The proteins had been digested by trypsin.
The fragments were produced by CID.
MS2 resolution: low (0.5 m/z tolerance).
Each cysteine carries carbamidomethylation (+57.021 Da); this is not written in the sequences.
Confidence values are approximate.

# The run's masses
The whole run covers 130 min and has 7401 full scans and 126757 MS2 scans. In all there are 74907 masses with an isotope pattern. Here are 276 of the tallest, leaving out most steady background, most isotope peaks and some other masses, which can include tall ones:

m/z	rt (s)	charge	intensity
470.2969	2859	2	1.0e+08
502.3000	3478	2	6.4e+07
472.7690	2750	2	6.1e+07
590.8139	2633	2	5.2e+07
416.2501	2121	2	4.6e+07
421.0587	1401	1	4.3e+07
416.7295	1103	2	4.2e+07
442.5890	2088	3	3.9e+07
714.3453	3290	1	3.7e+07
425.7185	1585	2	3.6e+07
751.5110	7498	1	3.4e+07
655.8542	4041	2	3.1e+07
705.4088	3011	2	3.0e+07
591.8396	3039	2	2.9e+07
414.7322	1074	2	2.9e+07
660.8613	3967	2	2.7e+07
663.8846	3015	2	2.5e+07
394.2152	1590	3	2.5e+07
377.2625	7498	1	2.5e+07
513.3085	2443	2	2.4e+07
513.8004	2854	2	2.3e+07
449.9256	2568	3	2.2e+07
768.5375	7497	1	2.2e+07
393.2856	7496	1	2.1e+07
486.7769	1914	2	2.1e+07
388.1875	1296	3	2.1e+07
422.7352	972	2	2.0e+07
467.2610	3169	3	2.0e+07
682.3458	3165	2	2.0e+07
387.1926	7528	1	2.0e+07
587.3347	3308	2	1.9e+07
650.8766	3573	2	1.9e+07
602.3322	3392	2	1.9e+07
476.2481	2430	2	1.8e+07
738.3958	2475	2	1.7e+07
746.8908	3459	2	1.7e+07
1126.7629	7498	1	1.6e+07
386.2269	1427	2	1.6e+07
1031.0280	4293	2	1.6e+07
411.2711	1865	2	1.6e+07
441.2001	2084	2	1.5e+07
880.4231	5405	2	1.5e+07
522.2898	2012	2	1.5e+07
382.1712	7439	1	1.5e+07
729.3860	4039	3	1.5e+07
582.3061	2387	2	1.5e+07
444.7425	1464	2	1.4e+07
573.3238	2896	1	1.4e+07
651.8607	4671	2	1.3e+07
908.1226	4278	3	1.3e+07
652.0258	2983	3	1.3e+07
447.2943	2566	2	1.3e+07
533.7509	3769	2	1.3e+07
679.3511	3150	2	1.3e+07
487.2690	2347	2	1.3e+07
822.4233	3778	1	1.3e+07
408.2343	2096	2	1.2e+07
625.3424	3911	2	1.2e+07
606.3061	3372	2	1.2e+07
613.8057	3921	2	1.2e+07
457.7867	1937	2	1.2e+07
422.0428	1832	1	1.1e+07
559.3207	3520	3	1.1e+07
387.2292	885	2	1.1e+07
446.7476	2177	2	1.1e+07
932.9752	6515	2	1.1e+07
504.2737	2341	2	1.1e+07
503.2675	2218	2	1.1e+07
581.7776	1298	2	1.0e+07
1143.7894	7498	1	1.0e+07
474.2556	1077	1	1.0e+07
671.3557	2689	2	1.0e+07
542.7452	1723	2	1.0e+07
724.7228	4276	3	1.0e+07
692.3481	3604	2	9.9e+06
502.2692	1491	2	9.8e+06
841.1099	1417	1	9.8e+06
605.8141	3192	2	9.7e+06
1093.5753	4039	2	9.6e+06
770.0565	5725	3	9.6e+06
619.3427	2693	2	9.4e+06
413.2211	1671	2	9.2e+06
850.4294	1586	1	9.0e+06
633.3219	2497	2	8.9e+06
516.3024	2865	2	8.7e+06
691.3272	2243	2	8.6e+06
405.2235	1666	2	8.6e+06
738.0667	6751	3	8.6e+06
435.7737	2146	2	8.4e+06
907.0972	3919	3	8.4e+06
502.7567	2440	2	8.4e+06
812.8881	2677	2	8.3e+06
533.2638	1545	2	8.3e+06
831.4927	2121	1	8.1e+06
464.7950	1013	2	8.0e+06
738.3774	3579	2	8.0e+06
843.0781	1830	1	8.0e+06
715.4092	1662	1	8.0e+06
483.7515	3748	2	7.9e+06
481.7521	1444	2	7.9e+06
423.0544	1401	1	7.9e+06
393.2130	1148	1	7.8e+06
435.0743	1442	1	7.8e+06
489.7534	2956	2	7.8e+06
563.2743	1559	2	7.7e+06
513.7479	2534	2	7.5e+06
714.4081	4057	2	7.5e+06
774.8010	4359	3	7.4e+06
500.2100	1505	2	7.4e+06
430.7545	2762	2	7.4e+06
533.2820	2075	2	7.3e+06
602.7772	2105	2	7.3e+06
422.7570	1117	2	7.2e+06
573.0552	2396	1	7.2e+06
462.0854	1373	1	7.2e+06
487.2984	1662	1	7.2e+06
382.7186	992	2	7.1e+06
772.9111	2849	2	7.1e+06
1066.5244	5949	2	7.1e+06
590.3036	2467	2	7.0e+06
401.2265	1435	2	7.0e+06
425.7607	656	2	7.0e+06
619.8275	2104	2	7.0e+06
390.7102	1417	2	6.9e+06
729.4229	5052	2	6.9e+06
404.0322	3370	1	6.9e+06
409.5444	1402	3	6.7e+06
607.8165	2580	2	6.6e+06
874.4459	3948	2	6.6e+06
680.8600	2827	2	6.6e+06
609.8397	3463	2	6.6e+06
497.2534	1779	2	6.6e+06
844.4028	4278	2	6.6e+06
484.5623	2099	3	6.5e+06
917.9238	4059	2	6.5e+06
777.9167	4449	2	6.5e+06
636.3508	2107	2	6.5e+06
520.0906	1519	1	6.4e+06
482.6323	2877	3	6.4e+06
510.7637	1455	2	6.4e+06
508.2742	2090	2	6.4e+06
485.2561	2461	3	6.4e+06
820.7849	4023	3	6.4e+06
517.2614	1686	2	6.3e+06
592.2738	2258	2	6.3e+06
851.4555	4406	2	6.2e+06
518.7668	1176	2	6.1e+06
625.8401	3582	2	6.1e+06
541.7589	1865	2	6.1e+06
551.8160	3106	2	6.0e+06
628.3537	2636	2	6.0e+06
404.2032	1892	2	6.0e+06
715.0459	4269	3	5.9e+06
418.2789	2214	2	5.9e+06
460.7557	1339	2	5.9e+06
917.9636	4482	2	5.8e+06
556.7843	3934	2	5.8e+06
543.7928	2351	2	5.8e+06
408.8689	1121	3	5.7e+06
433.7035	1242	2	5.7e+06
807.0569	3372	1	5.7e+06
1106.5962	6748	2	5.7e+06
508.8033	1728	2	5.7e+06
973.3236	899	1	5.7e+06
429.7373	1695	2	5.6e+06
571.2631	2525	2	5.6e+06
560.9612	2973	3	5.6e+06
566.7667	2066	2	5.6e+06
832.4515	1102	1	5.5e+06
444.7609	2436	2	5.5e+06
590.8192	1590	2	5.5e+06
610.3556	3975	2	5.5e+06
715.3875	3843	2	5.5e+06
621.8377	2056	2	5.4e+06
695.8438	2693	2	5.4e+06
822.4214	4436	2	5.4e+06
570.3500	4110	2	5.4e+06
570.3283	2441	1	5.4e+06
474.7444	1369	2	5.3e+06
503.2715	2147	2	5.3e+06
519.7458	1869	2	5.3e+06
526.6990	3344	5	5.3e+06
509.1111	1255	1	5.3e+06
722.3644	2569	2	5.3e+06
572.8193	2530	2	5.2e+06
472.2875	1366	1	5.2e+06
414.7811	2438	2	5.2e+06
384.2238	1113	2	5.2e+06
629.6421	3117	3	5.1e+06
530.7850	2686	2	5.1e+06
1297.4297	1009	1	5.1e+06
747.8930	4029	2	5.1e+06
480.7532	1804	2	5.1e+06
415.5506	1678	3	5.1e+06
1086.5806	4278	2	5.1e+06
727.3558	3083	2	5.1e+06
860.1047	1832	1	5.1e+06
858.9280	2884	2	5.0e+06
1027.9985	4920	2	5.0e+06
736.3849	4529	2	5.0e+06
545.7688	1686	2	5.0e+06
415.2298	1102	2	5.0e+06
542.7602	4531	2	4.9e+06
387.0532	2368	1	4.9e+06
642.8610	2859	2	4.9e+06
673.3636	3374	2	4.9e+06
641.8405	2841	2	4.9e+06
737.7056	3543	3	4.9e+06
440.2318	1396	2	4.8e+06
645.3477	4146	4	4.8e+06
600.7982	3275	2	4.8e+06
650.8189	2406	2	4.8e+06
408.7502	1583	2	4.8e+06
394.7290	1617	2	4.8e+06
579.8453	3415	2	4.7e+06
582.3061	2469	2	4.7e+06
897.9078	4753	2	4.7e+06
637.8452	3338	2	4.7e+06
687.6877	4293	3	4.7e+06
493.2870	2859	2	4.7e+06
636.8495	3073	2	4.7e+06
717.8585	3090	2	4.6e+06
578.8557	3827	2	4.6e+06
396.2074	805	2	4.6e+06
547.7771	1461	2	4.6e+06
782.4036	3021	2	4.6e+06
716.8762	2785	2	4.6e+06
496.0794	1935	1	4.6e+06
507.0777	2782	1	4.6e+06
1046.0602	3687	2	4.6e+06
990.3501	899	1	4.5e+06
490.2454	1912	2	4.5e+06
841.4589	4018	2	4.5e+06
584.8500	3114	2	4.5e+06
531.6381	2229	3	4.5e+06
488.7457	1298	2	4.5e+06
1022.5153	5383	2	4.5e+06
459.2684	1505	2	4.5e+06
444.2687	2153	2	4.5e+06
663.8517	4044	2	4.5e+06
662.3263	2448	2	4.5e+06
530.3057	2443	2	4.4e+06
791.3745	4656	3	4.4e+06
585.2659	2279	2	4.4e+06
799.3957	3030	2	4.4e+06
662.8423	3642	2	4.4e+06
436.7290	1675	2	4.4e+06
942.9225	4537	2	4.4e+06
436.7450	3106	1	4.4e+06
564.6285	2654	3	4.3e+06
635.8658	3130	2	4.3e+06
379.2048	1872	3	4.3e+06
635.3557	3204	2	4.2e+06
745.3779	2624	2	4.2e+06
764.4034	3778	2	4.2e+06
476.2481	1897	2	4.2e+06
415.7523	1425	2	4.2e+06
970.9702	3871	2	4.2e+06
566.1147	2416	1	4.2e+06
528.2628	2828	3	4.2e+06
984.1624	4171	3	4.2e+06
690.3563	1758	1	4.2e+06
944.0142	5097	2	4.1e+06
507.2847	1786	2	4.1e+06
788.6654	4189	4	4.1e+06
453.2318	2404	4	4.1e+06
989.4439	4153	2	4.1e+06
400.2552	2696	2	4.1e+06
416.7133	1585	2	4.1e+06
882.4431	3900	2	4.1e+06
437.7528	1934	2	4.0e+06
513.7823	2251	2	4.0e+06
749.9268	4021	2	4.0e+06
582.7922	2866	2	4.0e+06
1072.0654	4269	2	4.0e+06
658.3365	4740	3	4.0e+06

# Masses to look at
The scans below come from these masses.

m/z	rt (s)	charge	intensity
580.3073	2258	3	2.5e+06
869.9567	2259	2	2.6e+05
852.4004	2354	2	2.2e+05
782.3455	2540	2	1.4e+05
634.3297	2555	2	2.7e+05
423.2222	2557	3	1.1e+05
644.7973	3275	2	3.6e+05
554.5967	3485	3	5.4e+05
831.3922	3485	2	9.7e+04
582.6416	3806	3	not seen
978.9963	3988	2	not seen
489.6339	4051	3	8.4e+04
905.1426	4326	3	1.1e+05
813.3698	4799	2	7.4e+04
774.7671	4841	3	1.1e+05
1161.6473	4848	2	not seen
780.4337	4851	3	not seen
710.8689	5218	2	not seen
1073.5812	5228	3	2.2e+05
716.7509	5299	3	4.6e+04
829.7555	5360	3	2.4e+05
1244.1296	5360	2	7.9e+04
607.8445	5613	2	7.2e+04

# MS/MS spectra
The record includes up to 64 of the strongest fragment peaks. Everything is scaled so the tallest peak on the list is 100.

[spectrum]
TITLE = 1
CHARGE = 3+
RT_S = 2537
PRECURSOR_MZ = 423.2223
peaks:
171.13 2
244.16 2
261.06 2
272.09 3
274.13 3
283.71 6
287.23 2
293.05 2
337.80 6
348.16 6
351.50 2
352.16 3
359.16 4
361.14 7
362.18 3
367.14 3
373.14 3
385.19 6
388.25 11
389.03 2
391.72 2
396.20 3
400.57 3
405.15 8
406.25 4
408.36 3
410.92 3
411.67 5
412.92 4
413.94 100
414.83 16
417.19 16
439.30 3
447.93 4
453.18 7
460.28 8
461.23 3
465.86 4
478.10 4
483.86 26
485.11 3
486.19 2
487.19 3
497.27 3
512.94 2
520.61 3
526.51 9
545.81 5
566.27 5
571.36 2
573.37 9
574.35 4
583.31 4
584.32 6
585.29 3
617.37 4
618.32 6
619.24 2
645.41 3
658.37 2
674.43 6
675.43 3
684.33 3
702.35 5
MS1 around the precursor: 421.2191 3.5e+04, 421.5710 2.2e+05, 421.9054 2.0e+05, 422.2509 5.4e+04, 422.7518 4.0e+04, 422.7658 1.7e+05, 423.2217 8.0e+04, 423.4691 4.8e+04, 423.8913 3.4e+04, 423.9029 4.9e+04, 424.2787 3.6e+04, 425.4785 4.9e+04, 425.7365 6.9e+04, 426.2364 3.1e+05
Call: HTDVLESLEPK
Confidence: 98%
Competing matches: none in contention
Explained peaks: 417.19 = prec-H2O+++; 573.37 = y5; 453.18 = b4; 566.27 = b5; 702.35 = y6; 574.35 = y5 13C; 373.14 = y3; 244.16 = y2

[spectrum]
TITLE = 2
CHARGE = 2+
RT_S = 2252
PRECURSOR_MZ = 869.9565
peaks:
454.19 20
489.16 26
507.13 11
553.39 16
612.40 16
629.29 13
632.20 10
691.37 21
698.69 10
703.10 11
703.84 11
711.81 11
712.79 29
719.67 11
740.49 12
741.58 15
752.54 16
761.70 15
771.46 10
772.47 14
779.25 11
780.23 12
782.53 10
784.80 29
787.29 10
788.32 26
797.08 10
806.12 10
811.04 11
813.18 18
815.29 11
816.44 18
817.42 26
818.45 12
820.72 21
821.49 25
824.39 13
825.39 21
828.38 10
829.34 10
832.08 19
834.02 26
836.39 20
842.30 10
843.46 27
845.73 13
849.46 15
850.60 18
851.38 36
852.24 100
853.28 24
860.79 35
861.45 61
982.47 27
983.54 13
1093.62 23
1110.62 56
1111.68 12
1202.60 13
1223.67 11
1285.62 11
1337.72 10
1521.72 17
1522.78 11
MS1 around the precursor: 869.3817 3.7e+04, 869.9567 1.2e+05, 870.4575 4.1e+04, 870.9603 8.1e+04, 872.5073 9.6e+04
Call: IGSGSNIQDNSLVHVAK
Confidence: 99%
Competing matches: none in contention
Explained peaks: 1110.62 = y10; 860.79 = prec-H2O++; 712.79 = y13++; 982.47 = y9; 454.19 = y4; 1521.72 = b15; 553.39 = y5; 612.40 = y11++ or b7-NH3; 741.58 = y14++; 849.46 = y8-H2O; 629.29 = b7; 983.54 = y9 13C; 1111.68 = y10 13C; 1522.78 = b15 13C; 1285.62 = b13; 1223.67 = y11; 1337.72 = y12

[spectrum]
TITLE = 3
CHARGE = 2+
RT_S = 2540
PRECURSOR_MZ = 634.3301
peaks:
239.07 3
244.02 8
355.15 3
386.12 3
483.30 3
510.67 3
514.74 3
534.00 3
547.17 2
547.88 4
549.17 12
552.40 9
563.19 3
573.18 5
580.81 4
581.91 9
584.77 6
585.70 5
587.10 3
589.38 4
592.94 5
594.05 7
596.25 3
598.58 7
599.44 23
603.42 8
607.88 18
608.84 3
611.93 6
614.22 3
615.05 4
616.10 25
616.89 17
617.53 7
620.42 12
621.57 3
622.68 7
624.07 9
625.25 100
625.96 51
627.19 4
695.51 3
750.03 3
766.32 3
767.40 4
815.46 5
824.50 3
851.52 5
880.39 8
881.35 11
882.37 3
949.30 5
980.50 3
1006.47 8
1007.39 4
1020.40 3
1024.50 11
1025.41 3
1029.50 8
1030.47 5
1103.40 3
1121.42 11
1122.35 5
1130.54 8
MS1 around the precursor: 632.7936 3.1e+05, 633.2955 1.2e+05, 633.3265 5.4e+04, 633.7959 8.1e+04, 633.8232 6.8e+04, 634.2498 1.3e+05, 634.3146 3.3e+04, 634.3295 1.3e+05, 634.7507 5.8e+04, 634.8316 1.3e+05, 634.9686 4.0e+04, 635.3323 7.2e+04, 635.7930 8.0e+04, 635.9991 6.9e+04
Call: HTDVLESLEPK
Confidence: 99%
Competing matches: none in contention
Explained peaks: 625.25 = prec-H2O++; 1121.42 = b10; 1024.50 = b9; 552.40 = b10-H2O++; 1029.50 = y9; 244.02 = y2; 1130.54 = y10; 1006.47 = b9-H2O; 1122.35 = b10 13C; 815.46 = y7; 1030.47 = y9 13C; 1007.39 = b9-H2O 13C; 1103.40 = b10-H2O; 239.07 = b2; 1025.41 = b9 13C; 355.15 = y3-H2O

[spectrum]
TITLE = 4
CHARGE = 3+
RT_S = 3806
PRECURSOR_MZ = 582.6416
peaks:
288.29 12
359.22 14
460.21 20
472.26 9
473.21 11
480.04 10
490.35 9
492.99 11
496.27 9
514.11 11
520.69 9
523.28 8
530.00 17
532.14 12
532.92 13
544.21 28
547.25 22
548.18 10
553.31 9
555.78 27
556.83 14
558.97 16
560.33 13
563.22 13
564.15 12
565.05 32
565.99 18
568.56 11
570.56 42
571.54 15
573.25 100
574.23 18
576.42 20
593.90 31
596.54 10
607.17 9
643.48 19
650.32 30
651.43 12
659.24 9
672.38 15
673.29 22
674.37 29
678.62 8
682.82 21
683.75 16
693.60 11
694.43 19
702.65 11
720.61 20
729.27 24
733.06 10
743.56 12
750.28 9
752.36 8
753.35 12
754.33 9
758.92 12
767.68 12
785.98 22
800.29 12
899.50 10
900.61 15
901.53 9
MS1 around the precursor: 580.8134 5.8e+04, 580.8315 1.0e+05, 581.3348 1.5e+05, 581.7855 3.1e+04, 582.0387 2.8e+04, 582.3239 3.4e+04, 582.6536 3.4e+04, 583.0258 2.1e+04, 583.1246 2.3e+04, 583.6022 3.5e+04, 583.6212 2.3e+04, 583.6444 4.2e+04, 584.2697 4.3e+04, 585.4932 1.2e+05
Call: SATEAVVAANEELTALR at M+1
Confidence: 99%
Competing matches: none in contention
Explained peaks: 573.25 = y5; 593.90 = y11++; 544.21 = y10++; 729.27 = b8 or b15++; 785.98 = b16++; 460.21 = y4; 643.48 = y12++ or b13++; 574.23 = y5 13C; 359.22 = y3; 743.56 = y14++; 800.29 = b9; 473.21 = y8++

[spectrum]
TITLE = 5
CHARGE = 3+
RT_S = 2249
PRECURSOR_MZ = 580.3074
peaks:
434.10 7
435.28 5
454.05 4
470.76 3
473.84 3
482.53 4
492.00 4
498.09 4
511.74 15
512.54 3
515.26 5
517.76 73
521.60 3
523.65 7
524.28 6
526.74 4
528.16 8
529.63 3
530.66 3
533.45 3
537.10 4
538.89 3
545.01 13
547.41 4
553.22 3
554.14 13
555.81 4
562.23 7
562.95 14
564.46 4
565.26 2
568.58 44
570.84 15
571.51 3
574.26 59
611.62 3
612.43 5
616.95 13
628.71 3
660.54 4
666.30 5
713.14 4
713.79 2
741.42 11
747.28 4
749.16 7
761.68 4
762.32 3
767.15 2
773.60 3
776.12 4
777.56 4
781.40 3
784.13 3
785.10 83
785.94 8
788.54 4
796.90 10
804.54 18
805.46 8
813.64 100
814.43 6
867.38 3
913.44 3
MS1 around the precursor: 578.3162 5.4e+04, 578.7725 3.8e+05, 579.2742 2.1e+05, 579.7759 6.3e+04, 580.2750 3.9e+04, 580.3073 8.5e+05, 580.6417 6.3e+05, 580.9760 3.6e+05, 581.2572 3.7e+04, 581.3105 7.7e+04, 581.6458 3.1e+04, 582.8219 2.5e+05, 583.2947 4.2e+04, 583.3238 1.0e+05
Call: IGSGSNIQDNSLVHVAK
Confidence: 99%
Competing matches: none in contention
Explained peaks: 813.64 = y16++; 785.10 = y15++; 574.26 = prec-H2O+++; 804.54 = y16-H2O++; 741.42 = y14++; 796.90 = b16++; 528.16 = b11-H2O++

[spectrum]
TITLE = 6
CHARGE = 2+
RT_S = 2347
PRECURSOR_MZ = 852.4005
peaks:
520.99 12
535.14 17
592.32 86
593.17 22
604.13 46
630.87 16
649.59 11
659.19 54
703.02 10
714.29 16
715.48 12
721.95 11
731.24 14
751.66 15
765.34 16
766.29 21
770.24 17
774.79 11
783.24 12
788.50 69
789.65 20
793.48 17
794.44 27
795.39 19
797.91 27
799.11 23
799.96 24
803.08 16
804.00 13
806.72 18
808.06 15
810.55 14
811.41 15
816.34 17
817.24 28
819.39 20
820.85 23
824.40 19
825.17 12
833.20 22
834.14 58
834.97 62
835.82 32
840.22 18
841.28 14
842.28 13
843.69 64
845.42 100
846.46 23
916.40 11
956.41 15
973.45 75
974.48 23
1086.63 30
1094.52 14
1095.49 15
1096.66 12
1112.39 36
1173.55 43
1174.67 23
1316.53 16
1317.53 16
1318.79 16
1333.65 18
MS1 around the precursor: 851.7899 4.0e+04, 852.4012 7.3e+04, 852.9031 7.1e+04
Call: AGAGNCSLQGPVGCSIR
Confidence: 99%
Competing matches: none in contention
Explained peaks: 845.42 = y8; 592.32 = y5; 973.45 = y9; 788.50 = y7 or y15++; 843.69 = prec-H2O++; 1173.55 = y11; 1112.39 = b12; 1086.63 = y10; 974.48 = y9 13C; 1174.67 = y11 13C; 846.46 = y8 13C; 593.17 = y5 13C; 1333.65 = y12; 714.29 = b8-NH3; 1095.49 = b12-NH3; 956.41 = y9-NH3; 731.24 = b8; 1094.52 = b12-H2O; 1096.66 = b12-NH3 13C; 916.40 = b10

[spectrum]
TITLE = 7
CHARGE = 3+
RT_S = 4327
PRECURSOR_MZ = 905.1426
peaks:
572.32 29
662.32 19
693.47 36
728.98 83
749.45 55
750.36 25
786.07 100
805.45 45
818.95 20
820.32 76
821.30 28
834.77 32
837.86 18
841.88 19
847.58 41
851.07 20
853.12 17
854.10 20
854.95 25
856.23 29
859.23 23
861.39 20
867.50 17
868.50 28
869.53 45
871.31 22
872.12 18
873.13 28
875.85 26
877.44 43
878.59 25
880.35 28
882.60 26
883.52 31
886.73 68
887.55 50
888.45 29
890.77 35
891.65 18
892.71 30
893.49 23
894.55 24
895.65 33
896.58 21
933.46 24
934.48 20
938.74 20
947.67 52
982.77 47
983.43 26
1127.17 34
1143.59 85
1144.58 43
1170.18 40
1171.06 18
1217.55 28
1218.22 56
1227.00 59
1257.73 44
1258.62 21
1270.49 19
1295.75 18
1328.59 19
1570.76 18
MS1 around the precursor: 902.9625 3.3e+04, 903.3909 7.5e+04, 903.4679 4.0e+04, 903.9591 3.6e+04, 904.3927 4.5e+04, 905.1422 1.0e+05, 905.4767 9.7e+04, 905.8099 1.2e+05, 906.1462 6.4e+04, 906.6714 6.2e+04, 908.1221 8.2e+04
Call: LLDALHSSGYSGALANPLIASEASISR
Confidence: 99%
Competing matches: none in contention
Explained peaks: 1143.59 = y11; 728.98 = b15++; 820.32 = y8; 1227.00 = b25++; 749.45 = y7; 947.67 = b19++; 982.77 = y20++; 1257.73 = y12; 1170.18 = b24++; 693.47 = b14++; 890.77 = b18++; 834.77 = b17++; 572.32 = y11++; 821.30 = y8 13C; 983.43 = b20++; 933.46 = y9; 894.55 = b9; 1258.62 = y12 13C; 938.74 = b19-H2O++ or y19++; 662.32 = y6; 1270.49 = b26++; 1328.59 = y13; 1570.76 = b16

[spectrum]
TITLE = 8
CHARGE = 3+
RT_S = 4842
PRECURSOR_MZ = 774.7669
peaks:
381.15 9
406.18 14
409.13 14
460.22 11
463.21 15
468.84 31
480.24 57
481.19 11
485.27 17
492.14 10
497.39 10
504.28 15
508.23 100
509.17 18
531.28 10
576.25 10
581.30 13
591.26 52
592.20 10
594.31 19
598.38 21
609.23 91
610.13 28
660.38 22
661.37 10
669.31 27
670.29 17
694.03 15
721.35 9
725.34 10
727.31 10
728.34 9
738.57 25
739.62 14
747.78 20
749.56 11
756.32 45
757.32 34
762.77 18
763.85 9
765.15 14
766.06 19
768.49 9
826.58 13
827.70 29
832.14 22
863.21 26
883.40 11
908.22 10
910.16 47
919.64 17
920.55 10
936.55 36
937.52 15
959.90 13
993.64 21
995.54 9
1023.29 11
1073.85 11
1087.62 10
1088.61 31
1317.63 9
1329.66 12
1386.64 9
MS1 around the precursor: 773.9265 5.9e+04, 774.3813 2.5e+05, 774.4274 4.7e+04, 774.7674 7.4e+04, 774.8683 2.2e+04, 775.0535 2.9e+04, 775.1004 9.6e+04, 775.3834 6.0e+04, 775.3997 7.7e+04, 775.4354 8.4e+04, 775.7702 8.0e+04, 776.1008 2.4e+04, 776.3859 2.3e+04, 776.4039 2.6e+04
Call: SFVAVGVDPAVMGVGPAVAIPAAVK
Confidence: 90%
Competing matches: none in contention
Explained peaks: 910.16 = y20++; 936.55 = y10; 468.84 = y10++; 1088.61 = b24++; 827.70 = b18++; 669.31 = y7; 863.21 = b19++; 660.38 = b7; 832.14 = y18++; 993.64 = y11; 598.38 = y6; 485.27 = y5; 919.64 = b20++; 694.03 = b15++; 937.52 = y10 13C; 504.28 = b5; 581.30 = y6-NH3; 1329.66 = b14; 497.39 = y11++; 661.37 = b7 13C; 768.49 = y8; 1386.64 = b15; 995.54 = y22++

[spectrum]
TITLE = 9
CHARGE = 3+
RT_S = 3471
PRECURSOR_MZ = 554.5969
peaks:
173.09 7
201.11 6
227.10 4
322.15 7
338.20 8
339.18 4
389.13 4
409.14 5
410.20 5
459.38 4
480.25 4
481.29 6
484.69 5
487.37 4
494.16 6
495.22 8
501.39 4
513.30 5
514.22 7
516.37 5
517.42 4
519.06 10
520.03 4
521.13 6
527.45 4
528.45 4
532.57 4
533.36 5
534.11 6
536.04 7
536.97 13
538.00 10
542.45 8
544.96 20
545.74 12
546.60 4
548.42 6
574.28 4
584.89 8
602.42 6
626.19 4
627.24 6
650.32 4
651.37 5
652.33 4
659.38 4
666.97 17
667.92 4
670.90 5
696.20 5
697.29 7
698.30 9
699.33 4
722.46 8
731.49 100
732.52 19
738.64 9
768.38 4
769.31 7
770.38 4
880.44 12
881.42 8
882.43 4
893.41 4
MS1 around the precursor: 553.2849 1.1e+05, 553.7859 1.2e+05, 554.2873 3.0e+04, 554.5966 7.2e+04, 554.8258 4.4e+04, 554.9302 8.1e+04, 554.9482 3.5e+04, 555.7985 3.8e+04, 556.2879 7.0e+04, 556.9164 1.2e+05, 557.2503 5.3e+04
Call: SLEEDVASHVTGDFR
Confidence: 99%
Competing matches: none in contention
Explained peaks: 731.49 = y13++; 544.96 = y10++; 666.97 = y12++; 722.46 = y13-H2O++; 173.09 = a2; 322.15 = y2; 201.11 = b2; 494.16 = y4; 602.42 = y11++; 574.28 = b5

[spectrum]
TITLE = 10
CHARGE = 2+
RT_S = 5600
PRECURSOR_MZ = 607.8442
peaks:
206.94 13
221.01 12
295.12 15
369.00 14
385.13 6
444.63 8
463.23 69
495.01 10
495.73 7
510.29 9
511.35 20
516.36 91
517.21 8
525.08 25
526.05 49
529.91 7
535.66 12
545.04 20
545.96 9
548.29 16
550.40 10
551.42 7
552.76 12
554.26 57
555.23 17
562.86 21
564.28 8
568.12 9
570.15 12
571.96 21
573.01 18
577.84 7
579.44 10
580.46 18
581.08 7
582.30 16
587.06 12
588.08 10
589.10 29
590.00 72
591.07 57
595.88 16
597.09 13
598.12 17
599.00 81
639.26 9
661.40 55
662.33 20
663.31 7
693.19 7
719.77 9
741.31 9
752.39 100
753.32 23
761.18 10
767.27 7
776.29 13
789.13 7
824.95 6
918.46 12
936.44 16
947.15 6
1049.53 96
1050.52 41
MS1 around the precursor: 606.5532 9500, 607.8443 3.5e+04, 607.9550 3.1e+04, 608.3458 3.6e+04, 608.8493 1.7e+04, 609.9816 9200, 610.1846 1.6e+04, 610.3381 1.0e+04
Call: VPFPLPTPSIF
Confidence: 99%
Competing matches: none in contention
Explained peaks: 752.39 = b7; 1049.53 = b10; 599.00 = prec-H2O++; 463.23 = y4; 554.26 = b5; 661.40 = y6; 1050.52 = b10 13C; 753.32 = b7 13C; 662.33 = y6 13C; 555.23 = b5 13C; 936.44 = b9; 918.46 = b9-H2O; 564.28 = y5

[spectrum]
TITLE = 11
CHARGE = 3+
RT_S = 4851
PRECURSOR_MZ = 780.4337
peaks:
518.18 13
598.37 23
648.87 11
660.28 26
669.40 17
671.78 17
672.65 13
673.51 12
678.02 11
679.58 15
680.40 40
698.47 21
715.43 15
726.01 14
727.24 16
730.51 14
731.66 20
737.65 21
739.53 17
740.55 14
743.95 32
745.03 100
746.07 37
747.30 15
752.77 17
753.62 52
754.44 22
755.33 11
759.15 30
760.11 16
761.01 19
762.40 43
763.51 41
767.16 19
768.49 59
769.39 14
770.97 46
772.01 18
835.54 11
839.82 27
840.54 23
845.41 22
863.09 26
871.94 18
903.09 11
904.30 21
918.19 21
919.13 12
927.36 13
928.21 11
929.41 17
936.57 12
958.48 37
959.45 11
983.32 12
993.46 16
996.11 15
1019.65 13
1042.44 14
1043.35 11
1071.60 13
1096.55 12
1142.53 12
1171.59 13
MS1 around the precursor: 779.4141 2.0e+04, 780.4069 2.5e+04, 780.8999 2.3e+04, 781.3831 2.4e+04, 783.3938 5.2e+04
Call: SFVAVGVDPAVM[Oxidation]GVGPAVAIPAAVK at M+1
Confidence: 90%
Competing matches: none in contention
Explained peaks: 768.49 = y8; 660.28 = b7; 598.37 = y6; 698.47 = y15++; 918.19 = y20++; 669.40 = y7; 993.46 = y11; 1042.44 = b11; 769.39 = y8 13C; 1096.55 = b24++; 936.57 = y10; 835.54 = b18++; 1043.35 = b11 13C; 648.87 = y14++

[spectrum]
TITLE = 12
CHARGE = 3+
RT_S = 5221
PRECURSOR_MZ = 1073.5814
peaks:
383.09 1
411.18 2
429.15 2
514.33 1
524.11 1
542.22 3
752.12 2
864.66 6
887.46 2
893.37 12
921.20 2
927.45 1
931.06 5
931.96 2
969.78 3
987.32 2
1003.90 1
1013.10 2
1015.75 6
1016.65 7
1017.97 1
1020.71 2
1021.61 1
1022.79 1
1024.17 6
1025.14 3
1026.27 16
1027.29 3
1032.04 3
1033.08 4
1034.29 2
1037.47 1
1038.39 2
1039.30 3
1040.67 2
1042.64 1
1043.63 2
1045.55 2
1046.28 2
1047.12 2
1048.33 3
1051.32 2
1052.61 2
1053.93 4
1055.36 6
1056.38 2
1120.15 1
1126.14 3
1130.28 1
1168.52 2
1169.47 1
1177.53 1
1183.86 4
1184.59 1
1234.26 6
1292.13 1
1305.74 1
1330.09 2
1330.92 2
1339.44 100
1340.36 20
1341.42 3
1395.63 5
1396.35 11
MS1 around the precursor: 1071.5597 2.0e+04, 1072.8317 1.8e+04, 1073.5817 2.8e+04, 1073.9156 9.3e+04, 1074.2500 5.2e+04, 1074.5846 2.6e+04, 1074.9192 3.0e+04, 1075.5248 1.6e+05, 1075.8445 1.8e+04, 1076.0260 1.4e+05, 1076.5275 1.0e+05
Call: EEGIIPLTDSLPIIPQSYVTHSLQVEALR
Confidence: 90%
Competing matches: none in contention
Explained peaks: 1339.44 = y24++; 1026.27 = y18++; 893.37 = y24+++ or b17-H2O++; 1234.26 = y22++; 864.66 = y15++; 1055.36 = b10; 1395.63 = y25++; 931.06 = y25+++; 1183.86 = y21++; 1126.14 = y20++; 542.22 = b5; 1056.38 = b10 13C; 1168.52 = b11; 429.15 = b4; 1052.61 = y9; 1169.47 = b11 13C

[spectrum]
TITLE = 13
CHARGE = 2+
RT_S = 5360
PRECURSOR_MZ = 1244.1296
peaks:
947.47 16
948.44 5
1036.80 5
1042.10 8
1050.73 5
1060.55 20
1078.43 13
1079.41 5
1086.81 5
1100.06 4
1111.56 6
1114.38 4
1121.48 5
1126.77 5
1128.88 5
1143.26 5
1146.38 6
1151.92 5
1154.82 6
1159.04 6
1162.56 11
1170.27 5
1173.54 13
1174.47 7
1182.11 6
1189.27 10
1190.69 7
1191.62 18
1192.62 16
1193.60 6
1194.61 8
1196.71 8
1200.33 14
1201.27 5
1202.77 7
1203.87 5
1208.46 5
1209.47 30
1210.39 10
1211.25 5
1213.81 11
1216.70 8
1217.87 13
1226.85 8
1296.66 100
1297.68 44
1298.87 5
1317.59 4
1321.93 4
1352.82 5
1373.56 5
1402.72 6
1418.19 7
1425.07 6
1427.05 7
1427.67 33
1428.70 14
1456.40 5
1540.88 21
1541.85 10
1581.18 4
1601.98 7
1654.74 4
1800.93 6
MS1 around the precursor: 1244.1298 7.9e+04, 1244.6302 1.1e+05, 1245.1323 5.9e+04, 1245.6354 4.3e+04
Call: LSDIEEFILMPNVANLQNVGDR
Confidence: 90%
Competing matches: none in contention
Explained peaks: 1296.66 = y12; 1297.68 = y12 13C; 1427.67 = y13; 1540.88 = y14; 1060.55 = b9; 1191.62 = b10; 947.47 = b8; 1192.62 = b10 13C; 1428.70 = y13 13C; 1173.54 = b10-H2O; 1541.85 = y14 13C; 1174.47 = b10-H2O 13C; 1800.93 = y16; 1402.72 = b12; 948.44 = b8 13C

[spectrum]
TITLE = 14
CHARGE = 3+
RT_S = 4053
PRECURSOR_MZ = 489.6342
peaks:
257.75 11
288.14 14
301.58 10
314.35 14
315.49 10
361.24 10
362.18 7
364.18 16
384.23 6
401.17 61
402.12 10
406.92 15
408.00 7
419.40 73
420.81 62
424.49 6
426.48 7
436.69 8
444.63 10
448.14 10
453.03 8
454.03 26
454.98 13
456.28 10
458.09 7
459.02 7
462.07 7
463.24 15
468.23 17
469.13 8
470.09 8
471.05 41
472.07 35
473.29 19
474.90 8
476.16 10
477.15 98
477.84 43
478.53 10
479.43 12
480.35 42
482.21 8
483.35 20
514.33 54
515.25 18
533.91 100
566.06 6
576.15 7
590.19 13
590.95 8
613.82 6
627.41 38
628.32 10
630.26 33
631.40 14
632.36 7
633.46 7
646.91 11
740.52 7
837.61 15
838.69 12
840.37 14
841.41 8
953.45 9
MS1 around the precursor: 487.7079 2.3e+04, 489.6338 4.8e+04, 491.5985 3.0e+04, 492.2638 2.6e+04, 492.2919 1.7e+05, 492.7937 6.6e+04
Call: ARECLPLILILR
Confidence: 99%
Competing matches: none in contention
Explained peaks: 533.91 = b9++; 477.15 = b8++; 419.40 = y7++; 420.81 = b7++; 401.17 = y3; 514.33 = y4; 627.41 = y5; 630.26 = b5; 515.25 = y4 13C; 468.23 = b8-H2O++; 364.18 = b6++; 837.61 = y7; 840.37 = b7; 288.14 = y2; 631.40 = b5 13C; 314.35 = y5++; 590.19 = b10++; 257.75 = y4++; 646.91 = b11++; 628.32 = y5 13C; 402.12 = y3 13C; 953.45 = b8; 841.41 = b7 13C; 740.52 = y6; 384.23 = y3-NH3

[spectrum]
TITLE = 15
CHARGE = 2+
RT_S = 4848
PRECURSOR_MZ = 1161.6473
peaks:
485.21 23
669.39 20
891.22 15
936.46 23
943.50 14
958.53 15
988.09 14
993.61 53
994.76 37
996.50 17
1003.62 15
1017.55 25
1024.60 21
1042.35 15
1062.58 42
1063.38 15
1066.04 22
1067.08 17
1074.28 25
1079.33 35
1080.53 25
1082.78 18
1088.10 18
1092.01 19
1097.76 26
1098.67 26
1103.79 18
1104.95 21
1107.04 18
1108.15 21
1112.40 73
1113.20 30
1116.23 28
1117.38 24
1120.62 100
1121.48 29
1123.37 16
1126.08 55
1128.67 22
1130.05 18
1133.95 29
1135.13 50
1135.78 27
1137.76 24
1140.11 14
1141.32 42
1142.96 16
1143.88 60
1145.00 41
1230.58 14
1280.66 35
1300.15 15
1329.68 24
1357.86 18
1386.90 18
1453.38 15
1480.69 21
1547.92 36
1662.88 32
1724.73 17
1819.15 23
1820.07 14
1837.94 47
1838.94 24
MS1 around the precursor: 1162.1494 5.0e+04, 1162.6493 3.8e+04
Same neutral mass as scan 8, at another charge and at about the same time. The peaks in common include that scan's b14, y5, y7, y10 and y11.
Call: SFVAVGVDPAVMGVGPAVAIPAAVK
Confidence: 99%
Competing matches: none in contention
Explained peaks: 993.61 = y11; 1837.94 = b20; 994.76 = y11 13C; 1547.92 = y17; 1280.66 = y14; 1662.88 = y18; 1838.94 = b20 13C; 1329.68 = b14; 485.21 = y5; 936.46 = y10; 1024.60 = b11-H2O; 669.39 = y7; 1724.73 = b19; 1230.58 = b13; 943.50 = b10

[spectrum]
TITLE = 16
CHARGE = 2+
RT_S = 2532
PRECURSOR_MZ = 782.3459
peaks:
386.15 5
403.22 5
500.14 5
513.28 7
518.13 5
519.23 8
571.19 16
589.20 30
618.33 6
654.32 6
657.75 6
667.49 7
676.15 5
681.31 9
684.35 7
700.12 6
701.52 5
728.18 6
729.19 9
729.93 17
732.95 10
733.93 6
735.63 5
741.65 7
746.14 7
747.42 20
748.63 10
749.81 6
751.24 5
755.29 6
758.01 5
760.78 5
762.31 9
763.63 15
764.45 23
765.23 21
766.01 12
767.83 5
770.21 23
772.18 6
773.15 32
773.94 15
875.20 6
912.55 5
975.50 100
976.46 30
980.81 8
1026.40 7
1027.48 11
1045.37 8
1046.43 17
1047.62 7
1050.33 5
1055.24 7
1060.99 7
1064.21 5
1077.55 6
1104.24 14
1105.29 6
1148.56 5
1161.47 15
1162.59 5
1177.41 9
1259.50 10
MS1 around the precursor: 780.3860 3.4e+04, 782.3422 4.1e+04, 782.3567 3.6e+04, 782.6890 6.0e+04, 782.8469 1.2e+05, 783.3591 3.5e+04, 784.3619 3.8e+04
Call: SDAEDAPMEVDVSAK
Confidence: 99%
Competing matches: none in contention
Explained peaks: 975.50 = y9; 773.15 = prec-H2O++; 976.46 = y9 13C; 589.20 = b6; 747.42 = y7; 729.93 = y14-H2O++; 1046.43 = y10; 571.19 = b6-H2O; 1161.47 = y11; 1027.48 = b10-H2O; 1259.50 = b12; 681.31 = y13++; 1045.37 = b10; 519.23 = y5; 1047.62 = y10 13C; 618.33 = y6; 500.14 = b5-H2O; 1162.59 = y11 13C; 518.13 = b5; 403.22 = b4

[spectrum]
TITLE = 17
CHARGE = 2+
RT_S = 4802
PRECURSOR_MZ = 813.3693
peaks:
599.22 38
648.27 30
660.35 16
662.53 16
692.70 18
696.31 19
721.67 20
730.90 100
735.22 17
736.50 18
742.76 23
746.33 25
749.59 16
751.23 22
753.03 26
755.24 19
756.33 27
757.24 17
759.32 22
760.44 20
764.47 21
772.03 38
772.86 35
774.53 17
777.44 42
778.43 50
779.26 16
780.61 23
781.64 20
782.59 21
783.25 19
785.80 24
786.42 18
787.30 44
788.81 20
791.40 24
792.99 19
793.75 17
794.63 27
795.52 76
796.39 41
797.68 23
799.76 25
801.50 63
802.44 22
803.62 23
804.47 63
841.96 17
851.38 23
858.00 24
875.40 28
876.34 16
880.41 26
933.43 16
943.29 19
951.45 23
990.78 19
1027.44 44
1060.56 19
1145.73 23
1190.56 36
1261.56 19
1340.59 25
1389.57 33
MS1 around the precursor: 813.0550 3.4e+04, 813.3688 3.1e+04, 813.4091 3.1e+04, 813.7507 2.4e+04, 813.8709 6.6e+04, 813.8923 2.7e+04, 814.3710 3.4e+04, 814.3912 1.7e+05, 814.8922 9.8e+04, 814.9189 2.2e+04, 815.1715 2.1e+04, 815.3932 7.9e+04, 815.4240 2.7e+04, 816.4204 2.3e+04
Call: GVEPSEFEDTVAQAF
Confidence: 99%
Competing matches: none in contention
Explained peaks: 804.47 = prec-H2O++; 1027.44 = y9; 599.22 = b6; 1190.56 = b11; 1389.57 = b13; 875.40 = b8; 880.41 = y8; 746.33 = b7; 1340.59 = y12; 751.23 = y7; 1261.56 = b12; 876.34 = b8 13C

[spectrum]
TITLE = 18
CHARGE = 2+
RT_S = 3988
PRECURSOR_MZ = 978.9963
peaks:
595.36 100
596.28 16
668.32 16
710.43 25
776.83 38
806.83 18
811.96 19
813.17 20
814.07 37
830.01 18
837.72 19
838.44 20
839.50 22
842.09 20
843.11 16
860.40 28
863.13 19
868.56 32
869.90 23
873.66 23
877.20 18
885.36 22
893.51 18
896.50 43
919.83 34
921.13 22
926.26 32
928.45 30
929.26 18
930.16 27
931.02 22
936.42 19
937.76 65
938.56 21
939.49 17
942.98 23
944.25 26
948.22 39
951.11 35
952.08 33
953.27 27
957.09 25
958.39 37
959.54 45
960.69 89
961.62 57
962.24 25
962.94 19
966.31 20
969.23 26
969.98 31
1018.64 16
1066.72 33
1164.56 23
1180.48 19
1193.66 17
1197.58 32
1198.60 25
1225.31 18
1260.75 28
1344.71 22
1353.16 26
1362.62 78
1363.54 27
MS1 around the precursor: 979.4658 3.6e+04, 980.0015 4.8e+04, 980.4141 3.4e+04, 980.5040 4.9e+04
Call: LQELGSMTQMQDPPLLR
Confidence: 90%
Competing matches: none in contention
Explained peaks: 595.36 = y5; 1362.62 = b12; 969.98 = prec-H2O++; 860.40 = b8; 1363.54 = b12 13C; 710.43 = y6; 838.44 = y7; 596.28 = y5 13C

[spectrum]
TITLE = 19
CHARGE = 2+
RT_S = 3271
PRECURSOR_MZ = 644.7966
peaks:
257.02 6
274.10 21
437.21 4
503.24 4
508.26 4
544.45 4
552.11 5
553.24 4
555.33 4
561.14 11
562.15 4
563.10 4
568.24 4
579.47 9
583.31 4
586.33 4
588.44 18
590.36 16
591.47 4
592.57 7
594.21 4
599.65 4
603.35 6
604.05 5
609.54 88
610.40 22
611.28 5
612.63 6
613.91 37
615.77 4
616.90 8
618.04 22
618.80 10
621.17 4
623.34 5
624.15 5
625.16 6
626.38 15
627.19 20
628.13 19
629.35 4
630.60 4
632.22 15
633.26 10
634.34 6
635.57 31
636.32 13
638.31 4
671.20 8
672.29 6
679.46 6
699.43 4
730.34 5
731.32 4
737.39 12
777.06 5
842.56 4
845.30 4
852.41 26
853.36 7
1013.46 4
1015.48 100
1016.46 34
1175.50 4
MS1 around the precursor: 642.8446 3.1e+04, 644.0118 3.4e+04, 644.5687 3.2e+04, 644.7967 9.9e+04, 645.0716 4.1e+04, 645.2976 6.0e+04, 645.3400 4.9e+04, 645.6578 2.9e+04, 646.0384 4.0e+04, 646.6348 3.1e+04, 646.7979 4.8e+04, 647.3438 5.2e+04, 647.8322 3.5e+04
Call: LCYDFSNLEK
Confidence: 99%
Competing matches: none in contention
Explained peaks: 1015.48 = y8; 1016.46 = y8 13C; 635.57 = prec-H2O++; 852.41 = y7; 274.10 = b2; 588.44 = y9++; 590.36 = y5; 737.39 = y6; 579.47 = y9-H2O++; 853.36 = y7 13C; 552.11 = b4; 1175.50 = y9; 591.47 = y5 13C; 699.43 = b5; 437.21 = b3; 1013.46 = b8; 508.26 = y8++; 503.24 = y4

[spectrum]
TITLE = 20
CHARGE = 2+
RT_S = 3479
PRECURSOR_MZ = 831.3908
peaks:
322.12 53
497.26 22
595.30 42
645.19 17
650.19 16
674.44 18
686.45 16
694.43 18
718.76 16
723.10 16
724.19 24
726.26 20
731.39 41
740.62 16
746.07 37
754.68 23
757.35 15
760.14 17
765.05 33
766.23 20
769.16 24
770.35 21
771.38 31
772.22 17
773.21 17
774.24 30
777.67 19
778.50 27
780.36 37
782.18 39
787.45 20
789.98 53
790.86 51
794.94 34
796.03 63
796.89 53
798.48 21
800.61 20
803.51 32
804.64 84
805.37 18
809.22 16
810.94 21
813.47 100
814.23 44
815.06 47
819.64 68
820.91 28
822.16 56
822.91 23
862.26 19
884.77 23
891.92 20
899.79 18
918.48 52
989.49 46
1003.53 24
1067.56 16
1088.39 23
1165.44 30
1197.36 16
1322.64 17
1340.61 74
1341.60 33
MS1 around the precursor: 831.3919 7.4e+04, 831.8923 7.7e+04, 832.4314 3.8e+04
Call: SLEEDVASHVTGDFR
Confidence: 99%
Competing matches: none in contention
Explained peaks: 1340.61 = b13; 822.16 = prec-H2O++; 322.12 = y2; 918.48 = y8; 989.49 = y9; 595.30 = y5; 731.39 = y13++; 1341.60 = b13 13C; 726.26 = b7-H2O; 694.43 = y6; 1322.64 = b13-H2O; 1067.56 = b10

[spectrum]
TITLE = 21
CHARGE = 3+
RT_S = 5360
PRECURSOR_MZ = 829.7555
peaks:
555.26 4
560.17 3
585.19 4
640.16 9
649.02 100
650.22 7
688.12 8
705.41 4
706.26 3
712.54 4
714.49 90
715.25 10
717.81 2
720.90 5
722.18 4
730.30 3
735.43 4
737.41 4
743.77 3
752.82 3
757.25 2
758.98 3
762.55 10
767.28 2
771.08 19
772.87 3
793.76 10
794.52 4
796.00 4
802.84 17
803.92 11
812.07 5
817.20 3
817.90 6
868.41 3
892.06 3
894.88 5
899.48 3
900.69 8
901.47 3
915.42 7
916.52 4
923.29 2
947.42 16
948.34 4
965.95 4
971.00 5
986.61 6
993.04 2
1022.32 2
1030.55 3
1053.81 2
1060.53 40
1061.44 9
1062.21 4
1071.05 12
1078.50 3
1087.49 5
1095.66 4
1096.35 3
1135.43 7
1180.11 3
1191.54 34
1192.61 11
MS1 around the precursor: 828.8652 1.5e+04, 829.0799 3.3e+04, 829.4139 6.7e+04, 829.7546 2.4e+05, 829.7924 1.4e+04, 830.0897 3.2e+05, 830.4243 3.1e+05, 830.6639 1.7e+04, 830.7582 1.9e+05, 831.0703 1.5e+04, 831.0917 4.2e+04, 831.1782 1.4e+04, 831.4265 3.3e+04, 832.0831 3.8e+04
The same neutral mass as scan 13, in a different charge state and at about the same time. Shared peaks include scan 13's b8, b9 and b10.
Call: LSDIEEFILMPNVANLQNVGDR
Confidence: 90%
Competing matches: none in contention
Explained peaks: 649.02 = y12++; 714.49 = y13++; 1060.53 = b9; 1191.54 = b10; 771.08 = y14++; 947.42 = b8; 1071.05 = b19++; 1192.61 = b10 13C; 1061.44 = b9 13C; 915.42 = y8; 916.52 = y8 13C; 948.34 = b8 13C; 560.17 = y5

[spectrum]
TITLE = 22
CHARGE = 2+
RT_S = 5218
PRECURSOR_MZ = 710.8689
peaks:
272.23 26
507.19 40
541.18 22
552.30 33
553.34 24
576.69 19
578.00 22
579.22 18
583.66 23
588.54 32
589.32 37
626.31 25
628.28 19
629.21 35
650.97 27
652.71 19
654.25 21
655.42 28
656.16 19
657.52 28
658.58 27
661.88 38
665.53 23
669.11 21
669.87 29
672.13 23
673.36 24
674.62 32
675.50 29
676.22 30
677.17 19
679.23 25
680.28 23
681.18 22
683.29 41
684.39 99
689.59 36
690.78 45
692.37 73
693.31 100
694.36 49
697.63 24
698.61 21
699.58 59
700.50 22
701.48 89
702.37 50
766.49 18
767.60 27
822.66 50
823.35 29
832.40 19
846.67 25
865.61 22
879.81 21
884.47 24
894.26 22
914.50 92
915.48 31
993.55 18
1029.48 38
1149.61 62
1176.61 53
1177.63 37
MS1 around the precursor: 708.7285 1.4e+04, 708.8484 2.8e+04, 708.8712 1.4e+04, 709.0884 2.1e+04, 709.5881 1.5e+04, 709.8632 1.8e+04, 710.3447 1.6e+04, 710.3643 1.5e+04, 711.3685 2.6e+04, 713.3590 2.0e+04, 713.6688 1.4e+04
Call: MLFDPLDFGIPR
Confidence: 90%
Competing matches: none in contention
Explained peaks: 914.50 = y8; 1149.61 = b10; 1176.61 = y10; 507.19 = b4; 1029.48 = y9; 589.32 = y5; 1177.63 = y10 13C; 915.48 = y8 13C; 272.23 = y2; 832.40 = b7

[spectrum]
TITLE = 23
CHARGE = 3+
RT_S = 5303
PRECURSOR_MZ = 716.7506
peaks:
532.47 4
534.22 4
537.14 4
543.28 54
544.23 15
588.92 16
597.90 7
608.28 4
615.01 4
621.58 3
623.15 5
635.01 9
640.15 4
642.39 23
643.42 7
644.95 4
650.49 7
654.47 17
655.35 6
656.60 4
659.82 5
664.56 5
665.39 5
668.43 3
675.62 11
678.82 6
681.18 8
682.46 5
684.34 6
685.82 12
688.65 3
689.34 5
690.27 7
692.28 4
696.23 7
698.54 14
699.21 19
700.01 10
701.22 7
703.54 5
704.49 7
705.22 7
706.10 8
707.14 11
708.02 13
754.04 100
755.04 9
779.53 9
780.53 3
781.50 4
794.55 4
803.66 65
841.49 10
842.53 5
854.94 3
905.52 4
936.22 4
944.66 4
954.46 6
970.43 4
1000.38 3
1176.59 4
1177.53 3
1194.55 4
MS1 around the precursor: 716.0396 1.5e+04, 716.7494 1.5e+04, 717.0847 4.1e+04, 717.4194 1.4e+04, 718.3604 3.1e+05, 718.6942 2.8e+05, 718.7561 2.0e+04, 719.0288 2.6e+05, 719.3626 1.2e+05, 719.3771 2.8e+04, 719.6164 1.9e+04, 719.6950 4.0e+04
Call: PAIGVVELSQSIIQAVPLSAR
Confidence: 90%
Competing matches: none in contention
Explained peaks: 754.04 = b15++; 803.66 = b16++; 543.28 = y5; 642.39 = y6; 654.47 = b13++; 588.92 = b12-H2O++; 544.23 = y5 13C; 685.82 = y13++; 841.49 = y8; 779.53 = b8; 643.42 = y6 13C; 954.46 = y9; 842.53 = y8 13C; 1194.55 = b12; 780.53 = b8 13C

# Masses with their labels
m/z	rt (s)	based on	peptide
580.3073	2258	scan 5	IGSGSNIQDNSLVHVAK
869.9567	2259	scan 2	IGSGSNIQDNSLVHVAK
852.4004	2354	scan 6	AGAGNCSLQGPVGCSIR
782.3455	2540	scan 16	SDAEDAPMEVDVSAK
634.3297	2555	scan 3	HTDVLESLEPK
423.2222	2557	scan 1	HTDVLESLEPK
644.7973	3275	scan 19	LCYDFSNLEK
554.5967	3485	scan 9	SLEEDVASHVTGDFR
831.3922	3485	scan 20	SLEEDVASHVTGDFR
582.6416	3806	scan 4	SATEAVVAANEELTALR at M+1
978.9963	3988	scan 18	LQELGSMTQMQDPPLLR
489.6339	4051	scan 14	ARECLPLILILR
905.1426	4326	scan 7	LLDALHSSGYSGALANPLIASEASISR
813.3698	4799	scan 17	GVEPSEFEDTVAQAF
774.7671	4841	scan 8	SFVAVGVDPAVMGVGPAVAIPAAVK
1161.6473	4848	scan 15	SFVAVGVDPAVMGVGPAVAIPAAVK
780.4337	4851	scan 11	SFVAVGVDPAVM[Oxidation]GVGPAVAIPAAVK at M+1
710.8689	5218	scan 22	MLFDPLDFGIPR
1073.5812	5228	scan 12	EEGIIPLTDSLPIIPQSYVTHSLQVEALR
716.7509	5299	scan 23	PAIGVVELSQSIIQAVPLSAR
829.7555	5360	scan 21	LSDIEEFILMPNVANLQNVGDR
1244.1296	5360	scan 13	LSDIEEFILMPNVANLQNVGDR
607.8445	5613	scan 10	VPFPLPTPSIF